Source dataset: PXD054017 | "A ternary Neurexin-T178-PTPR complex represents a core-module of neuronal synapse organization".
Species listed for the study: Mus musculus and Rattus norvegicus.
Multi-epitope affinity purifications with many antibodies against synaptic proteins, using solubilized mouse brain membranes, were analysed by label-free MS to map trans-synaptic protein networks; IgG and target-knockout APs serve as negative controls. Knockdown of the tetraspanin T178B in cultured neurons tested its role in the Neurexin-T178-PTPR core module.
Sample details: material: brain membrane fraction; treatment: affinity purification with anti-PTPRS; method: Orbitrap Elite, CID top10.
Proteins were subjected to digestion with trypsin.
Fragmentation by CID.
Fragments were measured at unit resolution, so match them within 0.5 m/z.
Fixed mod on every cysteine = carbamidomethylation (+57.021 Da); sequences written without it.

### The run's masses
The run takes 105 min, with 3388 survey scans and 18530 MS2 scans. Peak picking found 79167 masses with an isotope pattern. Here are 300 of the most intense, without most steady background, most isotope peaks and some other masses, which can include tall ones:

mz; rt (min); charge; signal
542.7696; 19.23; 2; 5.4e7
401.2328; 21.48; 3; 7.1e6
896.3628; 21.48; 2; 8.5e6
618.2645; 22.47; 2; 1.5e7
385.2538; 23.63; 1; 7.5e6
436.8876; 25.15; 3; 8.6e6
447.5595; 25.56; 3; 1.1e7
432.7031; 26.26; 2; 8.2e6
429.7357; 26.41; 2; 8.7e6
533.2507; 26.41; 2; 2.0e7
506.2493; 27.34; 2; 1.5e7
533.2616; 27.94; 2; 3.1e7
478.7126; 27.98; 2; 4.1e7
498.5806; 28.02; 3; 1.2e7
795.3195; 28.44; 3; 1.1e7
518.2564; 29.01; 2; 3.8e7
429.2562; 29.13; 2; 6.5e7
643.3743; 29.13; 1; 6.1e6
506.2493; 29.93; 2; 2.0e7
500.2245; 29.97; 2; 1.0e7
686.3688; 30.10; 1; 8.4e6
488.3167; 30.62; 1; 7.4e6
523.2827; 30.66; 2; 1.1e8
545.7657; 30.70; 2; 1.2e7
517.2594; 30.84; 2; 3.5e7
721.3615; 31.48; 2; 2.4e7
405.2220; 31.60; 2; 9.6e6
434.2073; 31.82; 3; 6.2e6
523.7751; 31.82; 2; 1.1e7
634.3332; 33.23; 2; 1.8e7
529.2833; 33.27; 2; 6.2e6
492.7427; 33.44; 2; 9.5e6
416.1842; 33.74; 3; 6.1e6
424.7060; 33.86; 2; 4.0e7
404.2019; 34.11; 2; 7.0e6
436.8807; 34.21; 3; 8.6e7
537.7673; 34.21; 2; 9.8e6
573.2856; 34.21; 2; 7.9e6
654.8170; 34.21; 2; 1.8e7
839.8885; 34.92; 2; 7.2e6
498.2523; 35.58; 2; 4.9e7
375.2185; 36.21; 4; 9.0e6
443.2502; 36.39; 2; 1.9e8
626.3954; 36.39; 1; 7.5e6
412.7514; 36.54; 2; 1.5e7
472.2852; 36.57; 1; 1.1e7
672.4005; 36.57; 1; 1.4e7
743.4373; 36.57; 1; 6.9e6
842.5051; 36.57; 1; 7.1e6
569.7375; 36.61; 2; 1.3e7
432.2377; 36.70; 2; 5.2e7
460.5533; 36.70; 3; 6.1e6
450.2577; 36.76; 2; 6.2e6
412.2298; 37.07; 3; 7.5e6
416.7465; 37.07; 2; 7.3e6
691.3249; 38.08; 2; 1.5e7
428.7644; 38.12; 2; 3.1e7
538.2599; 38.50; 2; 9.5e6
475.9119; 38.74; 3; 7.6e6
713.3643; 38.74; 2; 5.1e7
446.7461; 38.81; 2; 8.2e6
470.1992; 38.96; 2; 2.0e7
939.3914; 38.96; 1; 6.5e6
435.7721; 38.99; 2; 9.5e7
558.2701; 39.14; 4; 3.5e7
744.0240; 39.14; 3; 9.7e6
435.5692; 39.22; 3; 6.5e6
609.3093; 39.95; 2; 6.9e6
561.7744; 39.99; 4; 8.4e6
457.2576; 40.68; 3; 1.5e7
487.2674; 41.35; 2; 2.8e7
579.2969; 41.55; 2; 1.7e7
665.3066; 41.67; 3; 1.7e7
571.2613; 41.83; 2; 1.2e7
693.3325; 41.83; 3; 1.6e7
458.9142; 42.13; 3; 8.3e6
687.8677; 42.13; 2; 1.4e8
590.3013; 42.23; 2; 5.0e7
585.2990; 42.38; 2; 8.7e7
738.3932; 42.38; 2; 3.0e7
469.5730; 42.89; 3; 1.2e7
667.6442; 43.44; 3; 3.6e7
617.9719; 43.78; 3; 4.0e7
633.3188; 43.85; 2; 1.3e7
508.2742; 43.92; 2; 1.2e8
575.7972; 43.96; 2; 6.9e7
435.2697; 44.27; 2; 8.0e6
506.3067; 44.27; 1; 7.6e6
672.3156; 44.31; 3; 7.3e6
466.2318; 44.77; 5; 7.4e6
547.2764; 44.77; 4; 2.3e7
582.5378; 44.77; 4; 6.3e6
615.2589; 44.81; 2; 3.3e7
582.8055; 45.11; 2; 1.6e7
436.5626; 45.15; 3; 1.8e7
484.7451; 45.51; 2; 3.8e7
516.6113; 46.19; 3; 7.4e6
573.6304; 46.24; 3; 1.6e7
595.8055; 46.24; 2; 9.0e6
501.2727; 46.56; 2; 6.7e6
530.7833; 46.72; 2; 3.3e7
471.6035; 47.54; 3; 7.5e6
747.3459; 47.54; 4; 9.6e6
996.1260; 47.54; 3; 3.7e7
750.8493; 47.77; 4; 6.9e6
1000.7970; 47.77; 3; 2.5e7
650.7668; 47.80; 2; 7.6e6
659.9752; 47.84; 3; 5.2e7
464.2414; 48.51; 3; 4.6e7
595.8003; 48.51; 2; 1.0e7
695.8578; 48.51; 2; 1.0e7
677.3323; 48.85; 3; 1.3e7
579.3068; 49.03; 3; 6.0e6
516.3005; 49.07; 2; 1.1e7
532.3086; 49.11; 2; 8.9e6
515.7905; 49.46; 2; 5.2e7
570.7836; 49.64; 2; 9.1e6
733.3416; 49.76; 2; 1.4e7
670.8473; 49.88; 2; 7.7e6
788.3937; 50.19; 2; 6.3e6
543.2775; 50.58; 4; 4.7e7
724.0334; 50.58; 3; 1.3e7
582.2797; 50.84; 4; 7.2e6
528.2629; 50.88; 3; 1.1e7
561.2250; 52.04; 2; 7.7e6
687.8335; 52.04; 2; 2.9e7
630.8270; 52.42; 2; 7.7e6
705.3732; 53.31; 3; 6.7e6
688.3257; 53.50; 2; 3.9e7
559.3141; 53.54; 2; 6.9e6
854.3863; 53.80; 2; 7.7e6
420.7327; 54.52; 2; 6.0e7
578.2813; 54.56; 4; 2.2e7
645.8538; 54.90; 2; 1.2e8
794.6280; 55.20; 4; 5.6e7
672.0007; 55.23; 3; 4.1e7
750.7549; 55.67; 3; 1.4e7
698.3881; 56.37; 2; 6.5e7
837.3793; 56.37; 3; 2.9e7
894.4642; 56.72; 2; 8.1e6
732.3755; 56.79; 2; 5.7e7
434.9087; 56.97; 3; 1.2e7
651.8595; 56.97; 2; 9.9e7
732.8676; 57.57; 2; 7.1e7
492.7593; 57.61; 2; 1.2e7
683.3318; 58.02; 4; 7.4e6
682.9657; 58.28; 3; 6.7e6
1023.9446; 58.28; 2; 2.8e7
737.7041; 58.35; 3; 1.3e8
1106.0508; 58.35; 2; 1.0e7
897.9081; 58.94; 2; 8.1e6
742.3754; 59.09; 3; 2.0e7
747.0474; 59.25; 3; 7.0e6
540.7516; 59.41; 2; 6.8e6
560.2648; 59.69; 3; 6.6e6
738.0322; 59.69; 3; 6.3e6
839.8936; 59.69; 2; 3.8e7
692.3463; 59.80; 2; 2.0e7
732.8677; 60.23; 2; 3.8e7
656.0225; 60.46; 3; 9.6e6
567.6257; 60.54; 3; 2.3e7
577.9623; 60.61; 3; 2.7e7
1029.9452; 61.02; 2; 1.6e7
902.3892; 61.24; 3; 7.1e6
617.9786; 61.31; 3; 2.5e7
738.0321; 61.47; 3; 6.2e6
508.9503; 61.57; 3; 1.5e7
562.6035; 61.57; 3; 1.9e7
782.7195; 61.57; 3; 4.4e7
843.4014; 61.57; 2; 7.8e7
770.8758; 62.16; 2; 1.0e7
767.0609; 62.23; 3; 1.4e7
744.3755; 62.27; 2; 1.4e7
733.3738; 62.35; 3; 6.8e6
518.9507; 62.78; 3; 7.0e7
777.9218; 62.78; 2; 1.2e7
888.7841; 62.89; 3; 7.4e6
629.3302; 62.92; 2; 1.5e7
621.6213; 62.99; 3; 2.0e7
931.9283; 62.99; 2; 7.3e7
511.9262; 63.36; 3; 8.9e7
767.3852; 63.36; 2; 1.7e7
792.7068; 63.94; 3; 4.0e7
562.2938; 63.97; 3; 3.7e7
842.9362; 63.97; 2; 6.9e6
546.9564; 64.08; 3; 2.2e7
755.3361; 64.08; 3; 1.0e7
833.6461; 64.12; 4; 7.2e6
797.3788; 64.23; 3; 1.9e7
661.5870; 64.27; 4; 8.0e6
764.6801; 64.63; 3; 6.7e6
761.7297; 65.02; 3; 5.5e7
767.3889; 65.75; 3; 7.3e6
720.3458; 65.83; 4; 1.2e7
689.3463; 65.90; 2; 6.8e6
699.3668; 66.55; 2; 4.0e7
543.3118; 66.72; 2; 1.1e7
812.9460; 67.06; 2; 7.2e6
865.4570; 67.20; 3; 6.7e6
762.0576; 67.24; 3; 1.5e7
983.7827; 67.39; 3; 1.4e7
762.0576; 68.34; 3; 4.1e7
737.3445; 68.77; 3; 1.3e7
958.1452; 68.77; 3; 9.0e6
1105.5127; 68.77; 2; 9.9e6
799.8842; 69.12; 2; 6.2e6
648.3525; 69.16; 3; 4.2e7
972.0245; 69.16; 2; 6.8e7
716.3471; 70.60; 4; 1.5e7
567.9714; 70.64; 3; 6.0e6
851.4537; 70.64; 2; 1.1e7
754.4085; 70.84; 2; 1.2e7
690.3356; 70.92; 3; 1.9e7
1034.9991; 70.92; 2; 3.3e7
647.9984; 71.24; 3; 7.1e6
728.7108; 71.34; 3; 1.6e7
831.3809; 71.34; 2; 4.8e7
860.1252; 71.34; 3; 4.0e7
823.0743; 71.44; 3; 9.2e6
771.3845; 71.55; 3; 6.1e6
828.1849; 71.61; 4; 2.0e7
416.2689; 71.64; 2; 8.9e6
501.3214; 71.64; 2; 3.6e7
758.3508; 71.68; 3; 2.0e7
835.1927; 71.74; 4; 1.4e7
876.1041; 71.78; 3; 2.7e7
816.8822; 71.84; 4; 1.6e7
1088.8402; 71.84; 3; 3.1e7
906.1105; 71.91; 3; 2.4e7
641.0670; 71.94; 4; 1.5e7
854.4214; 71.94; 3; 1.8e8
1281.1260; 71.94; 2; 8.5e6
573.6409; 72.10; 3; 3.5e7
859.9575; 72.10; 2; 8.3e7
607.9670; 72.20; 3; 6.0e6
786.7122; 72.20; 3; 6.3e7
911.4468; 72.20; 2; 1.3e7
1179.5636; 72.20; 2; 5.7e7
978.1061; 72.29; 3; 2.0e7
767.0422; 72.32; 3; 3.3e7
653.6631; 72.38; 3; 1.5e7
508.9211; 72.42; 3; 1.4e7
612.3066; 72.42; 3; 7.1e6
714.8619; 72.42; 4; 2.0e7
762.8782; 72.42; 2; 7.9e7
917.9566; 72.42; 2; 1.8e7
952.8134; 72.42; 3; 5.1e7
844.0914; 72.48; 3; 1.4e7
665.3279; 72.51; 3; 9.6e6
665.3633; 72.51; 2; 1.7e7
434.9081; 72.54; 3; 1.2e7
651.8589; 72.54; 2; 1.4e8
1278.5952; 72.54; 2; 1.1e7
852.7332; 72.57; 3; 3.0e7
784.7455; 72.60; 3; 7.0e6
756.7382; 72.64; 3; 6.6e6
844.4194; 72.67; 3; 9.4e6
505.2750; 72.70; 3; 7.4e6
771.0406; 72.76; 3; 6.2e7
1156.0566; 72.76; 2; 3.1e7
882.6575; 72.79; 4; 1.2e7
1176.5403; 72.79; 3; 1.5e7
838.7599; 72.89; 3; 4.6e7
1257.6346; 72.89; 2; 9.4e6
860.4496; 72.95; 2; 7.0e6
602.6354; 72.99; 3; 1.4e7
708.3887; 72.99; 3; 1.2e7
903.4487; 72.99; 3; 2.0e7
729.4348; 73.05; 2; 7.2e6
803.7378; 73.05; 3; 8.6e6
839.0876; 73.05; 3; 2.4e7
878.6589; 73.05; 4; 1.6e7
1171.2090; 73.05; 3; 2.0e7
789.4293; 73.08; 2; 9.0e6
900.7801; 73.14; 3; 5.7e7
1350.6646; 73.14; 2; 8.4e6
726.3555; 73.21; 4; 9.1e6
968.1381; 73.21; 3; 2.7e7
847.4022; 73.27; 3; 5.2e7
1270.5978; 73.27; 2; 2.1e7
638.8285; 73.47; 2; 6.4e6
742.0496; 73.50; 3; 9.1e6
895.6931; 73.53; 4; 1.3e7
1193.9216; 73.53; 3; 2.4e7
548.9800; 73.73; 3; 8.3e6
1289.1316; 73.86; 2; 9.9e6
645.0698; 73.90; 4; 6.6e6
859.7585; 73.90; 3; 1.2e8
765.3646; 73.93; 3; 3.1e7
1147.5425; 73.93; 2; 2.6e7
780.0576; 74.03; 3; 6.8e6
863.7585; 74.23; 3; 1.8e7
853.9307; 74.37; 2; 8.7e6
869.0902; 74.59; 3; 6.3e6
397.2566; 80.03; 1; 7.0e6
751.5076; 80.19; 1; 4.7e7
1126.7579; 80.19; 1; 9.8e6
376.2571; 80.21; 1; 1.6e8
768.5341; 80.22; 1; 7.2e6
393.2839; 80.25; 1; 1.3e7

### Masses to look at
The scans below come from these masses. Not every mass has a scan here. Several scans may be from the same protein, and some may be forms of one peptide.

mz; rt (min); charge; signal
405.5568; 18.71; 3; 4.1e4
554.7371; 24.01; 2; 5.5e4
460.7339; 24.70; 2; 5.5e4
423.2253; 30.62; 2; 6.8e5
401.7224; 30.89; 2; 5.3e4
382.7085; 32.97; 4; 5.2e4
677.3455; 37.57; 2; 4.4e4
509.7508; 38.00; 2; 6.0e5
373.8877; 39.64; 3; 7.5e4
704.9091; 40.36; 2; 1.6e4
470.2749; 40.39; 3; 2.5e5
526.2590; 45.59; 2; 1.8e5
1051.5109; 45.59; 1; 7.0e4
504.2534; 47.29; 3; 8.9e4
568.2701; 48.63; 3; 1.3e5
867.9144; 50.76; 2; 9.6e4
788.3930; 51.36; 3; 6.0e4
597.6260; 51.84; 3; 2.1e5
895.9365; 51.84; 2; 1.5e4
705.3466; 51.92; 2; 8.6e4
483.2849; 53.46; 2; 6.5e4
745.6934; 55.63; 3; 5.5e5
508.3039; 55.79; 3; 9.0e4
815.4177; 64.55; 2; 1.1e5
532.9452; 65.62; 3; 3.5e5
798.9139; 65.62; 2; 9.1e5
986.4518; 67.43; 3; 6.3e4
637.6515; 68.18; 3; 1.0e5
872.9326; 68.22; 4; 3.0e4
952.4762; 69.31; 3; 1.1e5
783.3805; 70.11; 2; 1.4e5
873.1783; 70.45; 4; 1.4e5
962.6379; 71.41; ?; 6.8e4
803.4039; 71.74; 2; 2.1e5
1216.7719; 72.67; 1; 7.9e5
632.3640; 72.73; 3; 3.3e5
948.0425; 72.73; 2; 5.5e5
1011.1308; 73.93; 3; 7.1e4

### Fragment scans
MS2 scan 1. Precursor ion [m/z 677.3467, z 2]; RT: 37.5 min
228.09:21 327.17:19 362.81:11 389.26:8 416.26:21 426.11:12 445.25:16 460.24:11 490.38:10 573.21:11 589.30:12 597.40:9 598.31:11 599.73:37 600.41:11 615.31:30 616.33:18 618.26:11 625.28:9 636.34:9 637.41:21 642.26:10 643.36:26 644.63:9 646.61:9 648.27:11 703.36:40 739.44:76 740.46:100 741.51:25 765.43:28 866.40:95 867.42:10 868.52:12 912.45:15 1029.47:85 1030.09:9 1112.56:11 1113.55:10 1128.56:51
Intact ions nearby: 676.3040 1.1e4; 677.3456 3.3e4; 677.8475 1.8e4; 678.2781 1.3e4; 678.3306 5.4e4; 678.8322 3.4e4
Ranked matches:
1. LEDEQPPTLSPK (90%)
Fragment ions: y6 (642.26); y7 (739.44); b5 (615.31); y6-NH3 (625.28); b5-H2O (597.40); b5-NH3 (598.31)

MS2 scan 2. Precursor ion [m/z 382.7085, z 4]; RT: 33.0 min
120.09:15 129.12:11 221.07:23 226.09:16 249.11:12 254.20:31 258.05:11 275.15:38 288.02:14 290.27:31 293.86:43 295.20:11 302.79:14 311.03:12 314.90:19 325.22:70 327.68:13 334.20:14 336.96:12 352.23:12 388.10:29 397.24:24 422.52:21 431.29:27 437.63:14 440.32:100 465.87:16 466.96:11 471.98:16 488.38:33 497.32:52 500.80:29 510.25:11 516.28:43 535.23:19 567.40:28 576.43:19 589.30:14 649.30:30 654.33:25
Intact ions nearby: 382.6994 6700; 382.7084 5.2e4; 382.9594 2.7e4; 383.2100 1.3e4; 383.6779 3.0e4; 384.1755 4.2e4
Ranked matches:
1. HHIFNPQSGIIHK (99%)
Fragment ions: y3 (397.24); y5 (567.40); y6 (654.33); y6(2+) (327.68); y8(2+) (440.32); y8(3+) (293.86); y9(2+) (497.32); b2 (275.15); b3 (388.10); b4 (535.23); b5 (649.30); b5(2+) (325.22); b7(2+) (437.63); y1-H2O (129.12); b9-H2O(2+) (500.80); Imm-F (120.09)

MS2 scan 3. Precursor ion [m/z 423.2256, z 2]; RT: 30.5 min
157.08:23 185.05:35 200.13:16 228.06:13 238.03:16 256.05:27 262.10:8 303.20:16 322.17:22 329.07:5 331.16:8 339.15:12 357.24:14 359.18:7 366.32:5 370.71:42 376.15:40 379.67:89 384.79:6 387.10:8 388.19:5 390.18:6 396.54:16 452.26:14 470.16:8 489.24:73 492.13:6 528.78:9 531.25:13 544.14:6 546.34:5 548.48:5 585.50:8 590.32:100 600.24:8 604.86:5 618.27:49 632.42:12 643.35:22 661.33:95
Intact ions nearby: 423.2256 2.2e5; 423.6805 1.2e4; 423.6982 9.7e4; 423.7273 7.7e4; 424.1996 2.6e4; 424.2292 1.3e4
Ranked matches:
1. QVENISR (80%)
2. QVEINSR (15%)
These differ by one swap of neighbours.
Fragment ions (best match): y2 (262.10); y4 (489.24); y5 (618.27); y6(2+) (359.18); b2 (228.06); b3 (357.24); y1-H2O (157.08); y5-H2O (600.24); b3-H2O (339.15); a2 (200.13); a3 (329.07); a6 (643.35)

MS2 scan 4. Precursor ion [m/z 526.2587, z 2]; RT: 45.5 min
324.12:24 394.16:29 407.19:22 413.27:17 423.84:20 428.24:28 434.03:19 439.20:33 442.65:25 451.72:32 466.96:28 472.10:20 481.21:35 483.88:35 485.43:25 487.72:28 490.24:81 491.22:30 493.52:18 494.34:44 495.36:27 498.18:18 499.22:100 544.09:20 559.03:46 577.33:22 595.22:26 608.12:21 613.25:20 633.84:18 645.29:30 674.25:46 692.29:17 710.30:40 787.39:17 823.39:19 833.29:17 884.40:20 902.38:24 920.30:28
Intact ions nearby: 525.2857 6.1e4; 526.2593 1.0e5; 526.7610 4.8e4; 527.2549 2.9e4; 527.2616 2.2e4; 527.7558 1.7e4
Ranked matches:
1. EVLDSTTSSL (99%)
Fragment ions: y4 (407.19); y6 (595.22); y7 (710.30); y8 (823.39); b6 (645.29); b8 (833.29); b9 (920.30); y7-H2O (692.29); b3-H2O (324.12); b4-H2O (439.20); b9-H2O (902.38)

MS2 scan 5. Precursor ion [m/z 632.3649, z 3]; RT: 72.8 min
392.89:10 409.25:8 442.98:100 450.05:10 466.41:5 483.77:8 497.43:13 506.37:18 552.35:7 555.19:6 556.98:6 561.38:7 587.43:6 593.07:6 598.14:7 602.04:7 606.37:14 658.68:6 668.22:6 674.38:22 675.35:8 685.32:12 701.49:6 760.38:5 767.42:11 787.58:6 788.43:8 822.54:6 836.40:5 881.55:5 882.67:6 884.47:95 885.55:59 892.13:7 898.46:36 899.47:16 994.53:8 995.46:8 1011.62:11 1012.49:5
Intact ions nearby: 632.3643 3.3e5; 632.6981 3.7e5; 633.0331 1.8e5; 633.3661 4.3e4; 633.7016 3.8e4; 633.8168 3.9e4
Ranked matches:
1. QPSITTGVNIPIITELAK (90%)
Fragment ions: y5 (561.38); y6 (674.38); y7 (787.58); y8 (884.47); y8(2+) (442.98); y11(2+) (606.37); b7 (685.32); b8(2+) (392.89); b9 (898.46); b9(2+) (450.05); b10 (1011.62); b10(2+) (506.37); b4-NH3 (409.25); b8-NH3 (767.42); b10-NH3 (994.53); b10-H2O(2+) (497.43); y6 M+1 (675.35); y8 M+1 (885.55); b9 M+1 (899.47); b10 M+1 (1012.49)

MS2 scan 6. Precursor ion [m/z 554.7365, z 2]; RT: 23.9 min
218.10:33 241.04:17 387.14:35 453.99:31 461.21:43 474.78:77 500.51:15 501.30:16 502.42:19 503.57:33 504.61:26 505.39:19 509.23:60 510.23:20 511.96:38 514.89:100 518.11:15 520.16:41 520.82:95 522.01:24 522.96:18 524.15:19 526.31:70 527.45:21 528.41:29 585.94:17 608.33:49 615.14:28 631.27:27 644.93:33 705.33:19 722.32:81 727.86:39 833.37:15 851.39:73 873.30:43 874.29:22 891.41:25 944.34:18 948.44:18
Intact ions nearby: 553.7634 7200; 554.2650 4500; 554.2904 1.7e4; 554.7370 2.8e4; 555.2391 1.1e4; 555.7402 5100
Ranked matches:
1. CPENFNEAK (99%)
Fragment ions: y2 (218.10); y4 (461.21); y5 (608.33); y6 (722.32); y7 (851.39); y8 (948.44); y8(2+) (474.78); b3 (387.14); b4 (501.30); b7 (891.41); y6-NH3 (705.33); y7-H2O (833.37); b2-NH3 (241.04); b5-NH3 (631.27); b7-H2O (873.30); b8-H2O (944.34)

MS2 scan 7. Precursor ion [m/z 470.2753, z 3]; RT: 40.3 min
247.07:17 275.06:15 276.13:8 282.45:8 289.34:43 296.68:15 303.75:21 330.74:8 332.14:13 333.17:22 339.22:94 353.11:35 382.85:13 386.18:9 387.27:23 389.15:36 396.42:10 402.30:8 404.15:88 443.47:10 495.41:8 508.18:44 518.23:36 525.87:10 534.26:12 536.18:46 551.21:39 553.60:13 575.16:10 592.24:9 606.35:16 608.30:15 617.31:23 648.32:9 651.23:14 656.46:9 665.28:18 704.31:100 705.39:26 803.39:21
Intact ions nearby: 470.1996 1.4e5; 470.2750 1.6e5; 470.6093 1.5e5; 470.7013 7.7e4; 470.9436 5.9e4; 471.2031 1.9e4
Ranked matches:
1. PGKLPLVSVNQEK (99%)
Fragment ions: y2 (276.13); y3 (404.15); y4 (518.23); y5 (617.31); y6 (704.31); y7 (803.39); y7(2+) (402.30); y12(2+) (656.46); b5(2+) (247.07); b6 (606.35); b6(2+) (303.75); y3-H2O (386.18); b7(2+) or y6(2+) (353.11)

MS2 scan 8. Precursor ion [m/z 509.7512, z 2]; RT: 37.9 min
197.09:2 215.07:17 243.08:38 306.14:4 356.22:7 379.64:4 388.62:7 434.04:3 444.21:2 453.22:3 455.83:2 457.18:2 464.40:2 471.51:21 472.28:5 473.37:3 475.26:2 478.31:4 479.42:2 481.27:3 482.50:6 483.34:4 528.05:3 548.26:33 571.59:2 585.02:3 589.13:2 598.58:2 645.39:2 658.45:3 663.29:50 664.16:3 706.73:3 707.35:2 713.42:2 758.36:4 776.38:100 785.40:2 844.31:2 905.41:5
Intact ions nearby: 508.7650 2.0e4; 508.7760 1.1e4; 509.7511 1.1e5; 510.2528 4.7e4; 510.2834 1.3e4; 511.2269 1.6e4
Ranked matches:
1. LELDGGQMR (99%)
Fragment ions: y2 (306.14); y5 (548.26); y6 (663.29); y7 (776.38); y7(2+) (388.62); y8 (905.41); b2 (243.08); b3 (356.22); b7 (713.42); y7-H2O (758.36); a2 (215.07); y6 M+1 (664.16)

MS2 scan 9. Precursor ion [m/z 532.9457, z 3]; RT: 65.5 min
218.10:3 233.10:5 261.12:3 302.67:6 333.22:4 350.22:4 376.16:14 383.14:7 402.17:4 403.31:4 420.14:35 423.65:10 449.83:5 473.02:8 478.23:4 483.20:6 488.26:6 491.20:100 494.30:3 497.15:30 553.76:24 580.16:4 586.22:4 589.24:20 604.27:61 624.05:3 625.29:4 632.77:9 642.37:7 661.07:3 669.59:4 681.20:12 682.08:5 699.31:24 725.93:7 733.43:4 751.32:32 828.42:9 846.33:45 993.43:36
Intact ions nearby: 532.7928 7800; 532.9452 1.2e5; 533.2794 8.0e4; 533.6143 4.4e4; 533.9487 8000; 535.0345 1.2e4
Ranked matches:
1. IQEGTLGFFIASDAK (99%)
Fragment ions: y2 (218.10); y3 (333.22); y4 (420.14); y5 (491.20); y6 (604.27); y6(2+) (302.67); y7 (751.32); y7(2+) (376.16); y8(2+) (449.83); y9(2+) (478.23); b6 (642.37); b7 (699.31); b7(2+) (350.22); b8 (846.33); b8(2+) (423.65); b9 (993.43); b9(2+) (497.15); b10(2+) (553.76); b11(2+) (589.24); b12(2+) (632.77); b14(2+) (725.93); y4-H2O (402.17); y6-H2O (586.22); b6-NH3 (625.29); b8-H2O (828.42); b9-H2O(2+) (488.26)

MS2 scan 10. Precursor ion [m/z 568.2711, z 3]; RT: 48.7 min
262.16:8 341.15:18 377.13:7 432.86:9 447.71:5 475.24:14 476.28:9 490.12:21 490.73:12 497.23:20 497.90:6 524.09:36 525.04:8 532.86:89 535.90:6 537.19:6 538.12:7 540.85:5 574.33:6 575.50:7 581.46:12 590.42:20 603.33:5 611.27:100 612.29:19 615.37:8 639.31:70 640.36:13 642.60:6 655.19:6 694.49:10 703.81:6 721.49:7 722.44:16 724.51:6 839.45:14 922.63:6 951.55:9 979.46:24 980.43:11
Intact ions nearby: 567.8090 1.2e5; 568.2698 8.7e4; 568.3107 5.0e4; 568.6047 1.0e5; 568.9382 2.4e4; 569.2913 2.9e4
Ranked matches:
1. DSTHVVPQDISFDSR (99%)
Fragment ions: y2 (262.16); y3 (377.13); y5 (611.27); y6 (724.51); y7 (839.45); y9(2+) (532.86); b6 (639.31); b8(2+) (432.86); b9 (979.46); b9(2+) (490.12); b11(2+) (590.42); b13(2+) (721.49); y8-H2O(2+) (475.24); b11-H2O(2+) (581.46); y5 M+1 (612.29); b6 M+1 (640.36); b9 M+1 (980.43)

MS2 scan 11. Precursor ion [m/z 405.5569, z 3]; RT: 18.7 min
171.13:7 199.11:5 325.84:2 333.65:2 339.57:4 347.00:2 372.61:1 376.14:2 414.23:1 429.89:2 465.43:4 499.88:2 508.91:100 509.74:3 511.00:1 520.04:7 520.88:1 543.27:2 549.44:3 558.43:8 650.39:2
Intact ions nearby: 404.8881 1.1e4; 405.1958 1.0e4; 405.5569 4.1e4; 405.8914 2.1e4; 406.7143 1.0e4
Ranked matches: no confident match

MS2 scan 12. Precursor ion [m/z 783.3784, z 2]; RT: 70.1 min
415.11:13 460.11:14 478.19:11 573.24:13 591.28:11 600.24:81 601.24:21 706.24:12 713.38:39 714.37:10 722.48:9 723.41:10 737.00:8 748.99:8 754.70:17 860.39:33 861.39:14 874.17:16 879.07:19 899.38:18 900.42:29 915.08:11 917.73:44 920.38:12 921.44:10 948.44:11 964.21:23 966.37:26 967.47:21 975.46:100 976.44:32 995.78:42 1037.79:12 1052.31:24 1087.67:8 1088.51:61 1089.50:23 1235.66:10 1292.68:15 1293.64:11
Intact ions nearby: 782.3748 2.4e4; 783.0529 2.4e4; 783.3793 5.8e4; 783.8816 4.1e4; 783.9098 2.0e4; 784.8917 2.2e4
Ranked matches: no peptide assigned

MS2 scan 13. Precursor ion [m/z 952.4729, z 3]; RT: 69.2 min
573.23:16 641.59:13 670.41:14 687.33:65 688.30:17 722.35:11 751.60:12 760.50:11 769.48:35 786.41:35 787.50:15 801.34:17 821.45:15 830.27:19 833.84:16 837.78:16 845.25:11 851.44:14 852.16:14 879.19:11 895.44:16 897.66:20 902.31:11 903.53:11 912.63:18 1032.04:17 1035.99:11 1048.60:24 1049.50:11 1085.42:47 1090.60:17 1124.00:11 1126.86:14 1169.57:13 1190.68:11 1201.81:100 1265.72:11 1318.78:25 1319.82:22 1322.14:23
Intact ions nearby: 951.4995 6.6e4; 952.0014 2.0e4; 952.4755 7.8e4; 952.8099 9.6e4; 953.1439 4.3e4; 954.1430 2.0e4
Ranked matches:
1. LTYSIVGSQIQGAPASSFVYVNPEDGR (90%)
Fragment ions: y5 (573.23); y6 (687.33); y7 (786.41); y9 (1048.60); y14(2+) (769.48); y17(2+) (897.66); b8 (821.45); b11 (1190.68); b13 (1318.78); b21(2+) (1085.42); y14-H2O(2+) (760.50); b18-H2O(2+) (895.44); y6 M+1 (688.30); y9 M+1 (1049.50); b13 M+1 (1319.82)

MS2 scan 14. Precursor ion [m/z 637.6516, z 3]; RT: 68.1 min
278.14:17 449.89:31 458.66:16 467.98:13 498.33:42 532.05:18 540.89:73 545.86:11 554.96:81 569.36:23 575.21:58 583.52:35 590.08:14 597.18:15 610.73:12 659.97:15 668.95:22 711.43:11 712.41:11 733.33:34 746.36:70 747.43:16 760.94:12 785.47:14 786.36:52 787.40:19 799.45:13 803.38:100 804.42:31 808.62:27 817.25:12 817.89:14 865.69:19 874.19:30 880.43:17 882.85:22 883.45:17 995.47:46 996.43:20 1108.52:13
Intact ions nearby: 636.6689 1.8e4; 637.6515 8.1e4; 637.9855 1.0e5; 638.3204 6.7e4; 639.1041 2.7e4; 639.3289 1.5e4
Ranked matches:
1. GYIHYVFDLGNGPSLMK (99%)
Fragment ions: y2 (278.14); y5 (575.21); y7 (746.36); y8 (803.38); y9(2+) (458.66); y11(2+) (590.08); b6 (733.33); b7 (880.43); b8 (995.47); b8(2+) (498.33); b9 (1108.52); b9(2+) (554.96); b10(2+) (583.52); b12(2+) (668.95); b14(2+) (760.94); b15(2+) (817.89); b16(2+) (882.85); y9-H2O(2+) (449.89); b9-H2O(2+) (545.86); b12-H2O(2+) (659.97); b15-H2O(2+) (808.62); y7 M+1 (747.43); y8 M+1 (804.42); b8 M+1 (996.43)

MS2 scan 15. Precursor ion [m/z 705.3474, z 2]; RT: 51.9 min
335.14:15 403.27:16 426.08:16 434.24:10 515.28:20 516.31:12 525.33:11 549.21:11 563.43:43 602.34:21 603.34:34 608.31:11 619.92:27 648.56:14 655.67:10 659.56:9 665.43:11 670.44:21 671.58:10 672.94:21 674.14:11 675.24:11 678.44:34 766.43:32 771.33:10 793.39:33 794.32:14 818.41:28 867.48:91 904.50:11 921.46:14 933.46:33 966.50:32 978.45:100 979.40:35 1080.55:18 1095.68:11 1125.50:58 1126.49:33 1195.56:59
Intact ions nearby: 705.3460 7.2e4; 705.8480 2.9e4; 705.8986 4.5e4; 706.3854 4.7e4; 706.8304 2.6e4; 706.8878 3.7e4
Ranked matches:
1. ENAEVTYSLLDR (99%)
Fragment ions: y3 (403.27); y4 (516.31); y5 (603.34); y6 (766.43); y7 (867.48); y7(2+) (434.24); y8 (966.50); y9 (1095.68); b4-H2O (426.08); b5-H2O (525.33); a5 (515.28)

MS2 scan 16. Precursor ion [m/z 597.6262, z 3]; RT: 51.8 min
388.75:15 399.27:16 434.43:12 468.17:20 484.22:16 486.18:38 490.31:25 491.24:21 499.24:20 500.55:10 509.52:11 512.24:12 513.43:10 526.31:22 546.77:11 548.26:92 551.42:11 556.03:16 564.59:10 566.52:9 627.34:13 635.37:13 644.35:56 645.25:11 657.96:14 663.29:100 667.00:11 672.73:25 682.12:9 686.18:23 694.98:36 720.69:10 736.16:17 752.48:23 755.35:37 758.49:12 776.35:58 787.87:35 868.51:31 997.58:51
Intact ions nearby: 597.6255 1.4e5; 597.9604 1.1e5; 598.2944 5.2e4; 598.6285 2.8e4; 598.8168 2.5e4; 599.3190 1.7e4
Against scan 8, the neutral mass is about 772.37 Da heavier. The peaks in common include scan 8's y5, y6, y7 and y7(2+).
Ranked matches:
1. ESADTLRLELDGGQMR (99%)
Fragment ions: y5 (548.26); y6 (663.29); y7 (776.35); y7(2+) (388.75); y11(2+) (644.35); y12(2+) (694.98); y13(2+) (752.48); y14(2+) (787.87); b5-H2O (486.18); b7-H2O (755.35); b10-H2O(2+) (556.03)

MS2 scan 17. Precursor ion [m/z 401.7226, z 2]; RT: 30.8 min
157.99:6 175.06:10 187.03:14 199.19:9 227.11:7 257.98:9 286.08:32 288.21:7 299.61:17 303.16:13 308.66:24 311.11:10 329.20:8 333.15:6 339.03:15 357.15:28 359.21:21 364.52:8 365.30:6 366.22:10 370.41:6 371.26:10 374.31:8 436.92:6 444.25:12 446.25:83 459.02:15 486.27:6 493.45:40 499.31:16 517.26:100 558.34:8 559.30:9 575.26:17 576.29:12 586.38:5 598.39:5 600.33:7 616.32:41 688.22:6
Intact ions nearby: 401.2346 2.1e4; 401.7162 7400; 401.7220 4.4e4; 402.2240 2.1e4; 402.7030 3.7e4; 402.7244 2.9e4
Ranked matches:
1. ADVASALR (99%)
Fragment ions: y1 (175.06); y2 (288.21); y3 (359.21); y4 (446.25); y5 (517.26); y6 (616.32); y6(2+) (308.66); y7(2+) (366.22); b2 (187.03); b3 (286.08); b4 (357.15); b5 (444.25); y1-NH3 (157.99); y5-H2O (499.31); y6-H2O (598.39); b4-H2O (339.03); a7 (600.33)

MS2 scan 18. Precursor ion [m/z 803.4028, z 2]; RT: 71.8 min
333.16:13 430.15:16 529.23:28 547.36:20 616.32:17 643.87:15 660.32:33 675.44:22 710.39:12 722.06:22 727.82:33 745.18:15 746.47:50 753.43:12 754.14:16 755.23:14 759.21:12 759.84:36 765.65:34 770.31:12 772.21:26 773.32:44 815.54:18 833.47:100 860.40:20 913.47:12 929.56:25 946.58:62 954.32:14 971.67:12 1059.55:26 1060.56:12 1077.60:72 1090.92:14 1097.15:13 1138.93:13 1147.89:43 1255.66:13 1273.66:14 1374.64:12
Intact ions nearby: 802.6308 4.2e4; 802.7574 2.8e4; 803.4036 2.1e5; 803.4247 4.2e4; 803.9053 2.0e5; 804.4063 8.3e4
Ranked matches:
1. DWAGVMISAQTLTGR (99%)
Fragment ions: y3 (333.16); y5 (547.36); y6 (675.44); y7 (746.47); y8 (833.47); y9 (946.58); y10 (1077.60); b4 (430.15); b5 (529.23); b6 (660.32); b7 (773.32); b8 (860.40); b10 (1059.55); b12 (1273.66); b13 (1374.64); y8-H2O (815.54); y9-NH3 (929.56); y13-H2O(2+) (643.87); b9-H2O (913.47); b12-H2O (1255.66)

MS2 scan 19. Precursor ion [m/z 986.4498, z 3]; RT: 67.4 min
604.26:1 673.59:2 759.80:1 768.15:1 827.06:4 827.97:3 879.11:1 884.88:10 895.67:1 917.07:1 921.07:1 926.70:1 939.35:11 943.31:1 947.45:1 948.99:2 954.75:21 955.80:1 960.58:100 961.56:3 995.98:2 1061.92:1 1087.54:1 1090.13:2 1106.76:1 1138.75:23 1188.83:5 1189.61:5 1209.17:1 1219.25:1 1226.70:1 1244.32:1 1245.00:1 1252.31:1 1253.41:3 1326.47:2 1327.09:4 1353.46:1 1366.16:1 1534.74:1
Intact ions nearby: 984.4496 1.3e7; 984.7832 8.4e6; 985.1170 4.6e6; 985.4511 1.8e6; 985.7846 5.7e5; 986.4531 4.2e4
Ranked matches: no reliable match

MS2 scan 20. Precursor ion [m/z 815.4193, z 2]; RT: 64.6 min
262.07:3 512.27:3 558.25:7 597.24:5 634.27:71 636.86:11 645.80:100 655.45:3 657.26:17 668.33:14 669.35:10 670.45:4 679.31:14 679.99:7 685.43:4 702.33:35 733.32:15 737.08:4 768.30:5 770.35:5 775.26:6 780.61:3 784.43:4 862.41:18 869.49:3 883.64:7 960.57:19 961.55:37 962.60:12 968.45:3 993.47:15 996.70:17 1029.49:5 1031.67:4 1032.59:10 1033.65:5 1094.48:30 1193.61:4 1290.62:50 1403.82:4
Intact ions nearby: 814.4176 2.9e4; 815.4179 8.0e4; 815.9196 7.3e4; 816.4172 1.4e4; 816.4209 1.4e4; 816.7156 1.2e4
Ranked matches:
1. LIIPVTMEVPCDSR (99%)
Fragment ions: y2 (262.07); y5 (634.27); y6 (733.32); y7 (862.41); y8 (993.47); y9 (1094.48); y10 (1193.61); y10(2+) (597.24); y11 (1290.62); y11(2+) (645.80); y12 (1403.82); y12(2+) (702.33); b9 (996.70); y11-H2O(2+) (636.86); a8 (869.49)

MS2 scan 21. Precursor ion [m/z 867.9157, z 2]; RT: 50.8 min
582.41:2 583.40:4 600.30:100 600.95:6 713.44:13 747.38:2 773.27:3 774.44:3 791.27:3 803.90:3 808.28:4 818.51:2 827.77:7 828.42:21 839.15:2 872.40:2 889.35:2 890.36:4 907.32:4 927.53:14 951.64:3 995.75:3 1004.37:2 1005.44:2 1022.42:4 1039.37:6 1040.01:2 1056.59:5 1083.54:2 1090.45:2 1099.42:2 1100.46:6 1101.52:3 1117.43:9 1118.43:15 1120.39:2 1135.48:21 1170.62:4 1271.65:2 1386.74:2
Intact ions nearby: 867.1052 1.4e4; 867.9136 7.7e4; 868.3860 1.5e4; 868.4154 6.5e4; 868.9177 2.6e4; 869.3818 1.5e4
Ranked matches:
1. FNSDTNEVDIPLNTR (99%)
Fragment ions: y5 (600.30); y6 (713.44); y7 (828.42); y8 (927.53); y9 (1056.59); y10 (1170.62); y11 (1271.65); b7 (808.28); b8 (907.32); b9 (1022.42); b10 (1135.48); y5-H2O (582.41); y5-NH3 (583.40); b7-NH3 (791.27); b8-H2O (889.35); b8-NH3 (890.36); b9-H2O (1004.37); b9-NH3 (1005.44); b10-H2O (1117.43); b10-NH3 (1118.43)

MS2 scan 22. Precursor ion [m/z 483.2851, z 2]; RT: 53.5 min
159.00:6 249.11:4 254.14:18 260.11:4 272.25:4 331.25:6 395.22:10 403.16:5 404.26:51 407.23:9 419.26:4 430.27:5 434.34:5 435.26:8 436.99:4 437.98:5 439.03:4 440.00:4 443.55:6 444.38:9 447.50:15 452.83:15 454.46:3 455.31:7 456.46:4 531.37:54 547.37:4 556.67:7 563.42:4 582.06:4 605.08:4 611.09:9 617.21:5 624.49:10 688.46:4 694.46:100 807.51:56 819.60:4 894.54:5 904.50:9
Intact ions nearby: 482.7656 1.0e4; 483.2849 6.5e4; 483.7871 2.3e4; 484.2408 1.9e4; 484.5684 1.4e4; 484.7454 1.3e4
Ranked matches:
1. ASLYSLALK (99%)
Fragment ions: y2 (260.11); y3 (331.25); y4 (444.38); y5 (531.37); y6 (694.46); y7 (807.51); y7(2+) (404.26); y8 (894.54); b2 (159.00); b3 (272.25); b4 (435.26); b8 (819.60); y7-H2O(2+) (395.22); b3-H2O (254.14); b7-H2O (688.46); a4 (407.23)

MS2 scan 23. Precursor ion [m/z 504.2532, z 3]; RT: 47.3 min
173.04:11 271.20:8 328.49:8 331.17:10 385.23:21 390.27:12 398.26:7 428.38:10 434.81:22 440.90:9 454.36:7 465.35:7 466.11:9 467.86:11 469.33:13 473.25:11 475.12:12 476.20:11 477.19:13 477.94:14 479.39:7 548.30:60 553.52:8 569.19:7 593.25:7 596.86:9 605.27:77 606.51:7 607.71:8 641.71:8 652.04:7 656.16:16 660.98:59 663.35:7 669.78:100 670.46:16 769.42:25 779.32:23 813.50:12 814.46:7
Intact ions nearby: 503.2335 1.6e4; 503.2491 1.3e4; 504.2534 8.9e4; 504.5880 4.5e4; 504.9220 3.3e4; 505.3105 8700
Ranked matches:
1. GDENINVLDLHSGK (99%)
Fragment ions: y5(2+) (271.20); y6 (656.16); y7 (769.42); y7(2+) (385.23); y8(2+) (434.81); y10(2+) (548.30); y11(2+) (605.27); y12(2+) (669.78); b2 (173.04); y12-H2O(2+) (660.98); b8(2+) or y4 (428.38)

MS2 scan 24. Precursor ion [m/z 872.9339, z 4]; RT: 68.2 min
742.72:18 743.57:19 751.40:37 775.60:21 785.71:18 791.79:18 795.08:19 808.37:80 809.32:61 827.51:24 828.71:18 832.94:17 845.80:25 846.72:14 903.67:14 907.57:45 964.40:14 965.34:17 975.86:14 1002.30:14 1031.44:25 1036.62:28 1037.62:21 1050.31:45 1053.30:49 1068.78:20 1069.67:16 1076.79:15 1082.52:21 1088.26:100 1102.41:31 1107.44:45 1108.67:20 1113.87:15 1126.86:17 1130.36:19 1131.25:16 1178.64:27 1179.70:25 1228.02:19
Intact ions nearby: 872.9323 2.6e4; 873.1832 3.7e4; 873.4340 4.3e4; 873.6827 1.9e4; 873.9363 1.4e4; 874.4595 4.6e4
Ranked matches:
1. INNGSSQADGTLKPVDEKEEVVAAEVGWMTSVK (90%)
Fragment ions: y6 (751.40); y7 (808.37); y8 (907.57); y9 (1036.62); y10 (1107.44); y11 (1178.64); y20(2+) (1102.41); y30(3+) (1050.31); y31(3+) (1088.26); b30(3+) or y19(2+) (1053.30); y9 M+1 (1037.62); y11 M+1 (1179.70)

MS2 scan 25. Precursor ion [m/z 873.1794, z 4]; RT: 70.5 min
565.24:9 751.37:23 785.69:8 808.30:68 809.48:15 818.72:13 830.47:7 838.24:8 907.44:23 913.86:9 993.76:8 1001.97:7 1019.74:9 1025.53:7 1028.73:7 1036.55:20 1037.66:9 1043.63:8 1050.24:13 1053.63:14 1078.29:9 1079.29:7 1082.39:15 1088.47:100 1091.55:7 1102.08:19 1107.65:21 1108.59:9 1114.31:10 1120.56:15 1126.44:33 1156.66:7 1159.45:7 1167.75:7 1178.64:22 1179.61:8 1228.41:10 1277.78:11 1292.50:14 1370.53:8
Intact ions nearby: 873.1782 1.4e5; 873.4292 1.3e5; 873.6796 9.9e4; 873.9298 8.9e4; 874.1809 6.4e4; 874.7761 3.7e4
Relative to scan 24, the neutral mass is about 0.98 Da heavier. The peaks in common include scan 24's y7, y8, y9, y10, y11, y20(2+), y30(3+) and y31(3+).
Ranked matches:
1. INN(deam)GSSQADGTLKPVDEKEEVVAAEVGWMTSVK (70%)
2. IN(deam)NGSSQADGTLKPVDEKEEVVAAEVGWMTSVK (15%)
3. INNGSSQ(deam)ADGTLKPVDEKEEVVAAEVGWMTSVK (10%)
Positional isomers that this scan does not fully resolve.
Fragment ions (best match): y5 (565.24); y6 (751.37); y7 (808.30); y8 (907.44); y9 (1036.55); y10 (1107.65); y11 (1178.64); y12 (1277.78); y19(2+) (1053.63); y20(2+) (1102.08); y28(3+) (1001.97); y30(3+) (1050.24); y31(3+) (1088.47); y32(3+) (1126.44); b12 (1159.45); b22(2+) (1156.66); b27(2+) (1370.53); b27(3+) (913.86); b29(3+) (1019.74); b31(3+) or y31-H2O(3+) (1082.39); y7 M+1 (809.48); y9 M+1 (1037.66); y10 M+1 (1108.59); y11 M+1 (1179.61)

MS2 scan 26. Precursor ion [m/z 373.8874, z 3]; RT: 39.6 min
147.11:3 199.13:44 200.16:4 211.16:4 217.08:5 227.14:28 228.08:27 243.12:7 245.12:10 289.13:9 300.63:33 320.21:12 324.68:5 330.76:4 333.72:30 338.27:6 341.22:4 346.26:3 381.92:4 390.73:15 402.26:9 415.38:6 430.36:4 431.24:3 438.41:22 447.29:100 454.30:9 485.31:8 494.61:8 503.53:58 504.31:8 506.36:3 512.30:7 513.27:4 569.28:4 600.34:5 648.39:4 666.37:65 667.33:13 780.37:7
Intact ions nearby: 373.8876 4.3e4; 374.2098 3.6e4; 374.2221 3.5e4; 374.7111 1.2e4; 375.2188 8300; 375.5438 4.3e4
Ranked matches:
1. ILINPGN(deam)HLK (95%)
Fragment ions: y1 (147.11); y4 (512.30); y5 (569.28); y6 (666.37); y6(2+) (333.72); y7 (780.37); y7(2+) (390.73); y8(2+) (447.29); y9(2+) (503.53); b2 (227.14); b4 (454.30); y2-NH3 (243.12); a2 (199.13); y6 M+1 (667.33)

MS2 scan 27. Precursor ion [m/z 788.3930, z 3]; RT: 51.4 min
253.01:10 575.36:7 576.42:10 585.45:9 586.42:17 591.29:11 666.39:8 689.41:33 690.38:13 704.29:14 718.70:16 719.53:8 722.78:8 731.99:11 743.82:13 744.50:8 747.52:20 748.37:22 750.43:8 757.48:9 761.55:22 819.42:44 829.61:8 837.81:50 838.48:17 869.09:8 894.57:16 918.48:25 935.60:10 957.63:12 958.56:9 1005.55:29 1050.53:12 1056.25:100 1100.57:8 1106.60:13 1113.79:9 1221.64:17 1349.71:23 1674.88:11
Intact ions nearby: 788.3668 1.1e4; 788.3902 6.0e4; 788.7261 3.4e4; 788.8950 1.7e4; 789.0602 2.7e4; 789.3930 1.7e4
Ranked matches:
1. HDPLLIPGNDQIDNMDSNVKK (90%)
Fragment ions: y5 (575.36); y8 (935.60); y9 (1050.53); y15 (1674.88); y16(2+) (894.57); y19(2+) (1056.25); y20(2+) (1113.79); b2 (253.01); b5 (576.42); b6 (689.41); b9 (957.63); y8-NH3 (918.48); b15(2+) or y15(2+) (837.81); b9 M+1 (958.56)

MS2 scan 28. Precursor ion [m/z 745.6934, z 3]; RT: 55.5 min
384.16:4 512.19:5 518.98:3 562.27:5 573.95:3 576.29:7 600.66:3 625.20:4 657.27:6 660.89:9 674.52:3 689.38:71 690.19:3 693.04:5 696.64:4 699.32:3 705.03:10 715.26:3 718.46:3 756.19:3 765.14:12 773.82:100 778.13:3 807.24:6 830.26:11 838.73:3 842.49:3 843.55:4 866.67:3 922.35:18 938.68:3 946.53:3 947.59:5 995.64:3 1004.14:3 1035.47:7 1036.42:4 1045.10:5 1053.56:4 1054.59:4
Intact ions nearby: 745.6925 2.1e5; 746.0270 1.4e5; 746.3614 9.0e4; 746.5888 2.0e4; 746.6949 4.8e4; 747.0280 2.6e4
Against scan 27, the neutral mass is about 128.10 Da lighter. The peaks in common include that scan's b5 and b6. Moved by the same mass, divided by the ion's charge: that scan's y9 to 922.35 (y8 here), y16(2+) to 830.26 (y15(2+) here).
Ranked matches:
1. HDPLLIPGNDQIDNMDSNVK (99%)
Fragment ions: y5 (562.27); y8 (922.35); y9 (1035.47); y14(2+) (773.82); y15(2+) (830.26); b5 (576.29); b6 (689.38); b8 (843.55); b19(2+) (1045.10); y14-H2O(2+) or y14-NH3(2+) (765.14); b6 M+1 (690.19); y9 M+1 (1036.42)

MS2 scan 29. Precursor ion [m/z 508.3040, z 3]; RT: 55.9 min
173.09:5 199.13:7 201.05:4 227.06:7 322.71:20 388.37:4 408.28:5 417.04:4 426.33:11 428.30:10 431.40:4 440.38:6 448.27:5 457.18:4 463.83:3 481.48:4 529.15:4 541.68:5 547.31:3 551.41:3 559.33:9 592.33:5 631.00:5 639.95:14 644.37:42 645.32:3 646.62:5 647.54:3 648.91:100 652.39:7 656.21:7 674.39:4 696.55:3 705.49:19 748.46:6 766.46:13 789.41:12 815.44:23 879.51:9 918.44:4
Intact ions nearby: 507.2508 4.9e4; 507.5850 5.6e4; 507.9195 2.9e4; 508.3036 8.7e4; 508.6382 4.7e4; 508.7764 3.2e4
Ranked matches:
1. ILLTHSTIPVGMIK (99%)
Fragment ions: y4 (448.27); y5 (547.31); y6 (644.37); y6(2+) (322.71); y11(2+) (592.33); y12(2+) (648.91); y13(2+) (705.49); b2 (227.06); b7 (766.46); b8 (879.51); b8(2+) (440.38); y12-H2O(2+) (639.95); b7-H2O (748.46); a2 (199.13); y6 M+1 (645.32)

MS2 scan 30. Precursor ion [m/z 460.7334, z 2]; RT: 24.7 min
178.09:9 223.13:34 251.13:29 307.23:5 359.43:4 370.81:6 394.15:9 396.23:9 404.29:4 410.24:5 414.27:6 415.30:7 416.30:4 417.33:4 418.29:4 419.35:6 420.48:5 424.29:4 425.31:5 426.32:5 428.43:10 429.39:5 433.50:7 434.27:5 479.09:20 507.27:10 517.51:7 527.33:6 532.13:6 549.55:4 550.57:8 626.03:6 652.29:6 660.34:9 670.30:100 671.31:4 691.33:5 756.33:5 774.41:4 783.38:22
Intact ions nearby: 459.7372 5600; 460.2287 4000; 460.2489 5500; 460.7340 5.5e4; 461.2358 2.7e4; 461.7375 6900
Ranked matches:
1. HIYLSCK (99%)
Fragment ions: y2 (307.23); y3 (394.15); y4 (507.27); y5 (670.30); y6 (783.38); b2 (251.13); b3 (414.27); b4 (527.33); b6 (774.41); y5-H2O (652.29); b3-H2O (396.23); b6-H2O (756.33); a2 (223.13); y5 M+1 (671.31)

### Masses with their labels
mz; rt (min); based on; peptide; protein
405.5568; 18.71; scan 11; no label; -
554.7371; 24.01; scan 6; CPENFNEAK; Grm3 (or a close relative)
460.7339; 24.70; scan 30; HIYLSCK; Efr3b
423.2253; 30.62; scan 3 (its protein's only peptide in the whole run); QVENISR (uncertain); Abcc12, if the peptide is right (rests on one peptide)
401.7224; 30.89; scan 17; ADVASALR; Atg9a
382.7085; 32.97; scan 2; HHIFNPQSGIIHK; Tenm1
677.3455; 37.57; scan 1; LEDEQPPTLSPK; Kcnma1
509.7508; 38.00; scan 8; LELDGGQMR; Nrxn2
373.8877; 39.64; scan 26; ILINPGN(deam)HLK; Kcnma1
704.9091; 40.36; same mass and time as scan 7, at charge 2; PGKLPLVSVNQEK; Kcnma1
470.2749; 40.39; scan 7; PGKLPLVSVNQEK; Kcnma1
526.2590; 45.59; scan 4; EVLDSTTSSL; Grm3
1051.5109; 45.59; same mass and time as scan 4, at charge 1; EVLDSTTSSL; Grm3
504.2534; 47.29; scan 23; GDENINVLDLHSGK; Nwd2
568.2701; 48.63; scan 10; DSTHVVPQDISFDSR; Tenm1
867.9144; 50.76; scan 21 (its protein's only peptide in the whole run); FNSDTNEVDIPLNTR; Bmpr1a (rests on one peptide)
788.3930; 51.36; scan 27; HDPLLIPGNDQIDNMDSNVKK; Kcnma1
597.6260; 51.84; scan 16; ESADTLRLELDGGQMR; Nrxn2
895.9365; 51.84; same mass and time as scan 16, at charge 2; ESADTLRLELDGGQMR; Nrxn2
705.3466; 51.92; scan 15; ENAEVTYSLLDR; Pcdhac2
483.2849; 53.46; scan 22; ASLYSLALK; Kcnn2
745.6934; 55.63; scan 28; HDPLLIPGNDQIDNMDSNVK; Kcnma1
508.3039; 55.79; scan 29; ILLTHSTIPVGMIK; Tenm1
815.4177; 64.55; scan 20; LIIPVTMEVPCDSR; Kcnma1
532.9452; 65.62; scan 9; IQEGTLGFFIASDAK; Kcnma1
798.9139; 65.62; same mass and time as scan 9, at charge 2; IQEGTLGFFIASDAK; Kcnma1
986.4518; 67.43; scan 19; no label; -
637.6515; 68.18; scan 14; GYIHYVFDLGNGPSLMK; Nrxn2
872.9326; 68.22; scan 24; INNGSSQADGTLKPVDEKEEVVAAEVGWMTSVK; Kcnma1
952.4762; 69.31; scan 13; LTYSIVGSQIQGAPASSFVYVNPEDGR; Pcdhgc5
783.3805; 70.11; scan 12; no label; -
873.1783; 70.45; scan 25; INN(deam)GSSQADGTLKPVDEKEEVVAAEVGWMTSVK (site uncertain); Kcnma1
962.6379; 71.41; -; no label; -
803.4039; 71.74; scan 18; DWAGVMISAQTLTGR; Kcnma1
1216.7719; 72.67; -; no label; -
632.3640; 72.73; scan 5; QPSITTGVNIPIITELAK; Kcnma1
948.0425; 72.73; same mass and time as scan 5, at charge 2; QPSITTGVNIPIITELAK; Kcnma1
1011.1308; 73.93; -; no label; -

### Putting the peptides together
- Scans 1, 5, 7, 9, 18, 20, 24, 25, 26, 27 and 28: 10 peptides of Calcium-activated potassium channel subunit alpha-1 (Kcnma1, Q08460, Mus musculus). These scans cover residues 69-82, 131-178, 648-672, 702-713, 734-754 and 936-966 of its 1209 residues.
- Scans 2, 10 and 29: 3 peptides of Teneurin-1 (Tenm1, Q9WTS4, Mus musculus). These scans cover residues 869-883, 1041-1054 and 1140-1152 of its 2731 residues.
- Scans 4 and 6: 2 peptides of Metabotropic glutamate receptor 3 (Grm3, Q9QYS2, Mus musculus). These scans cover residues 761-769 and 870-879 of its 879 residues. 1 of the peptides could also come from a close relative.
- Scans 8, 14 and 16: 3 peptides of Neurexin-2 (Nrxn2, E9Q7X7, Mus musculus). These scans cover residues 776-791 and 973-989 of its 1710 residues.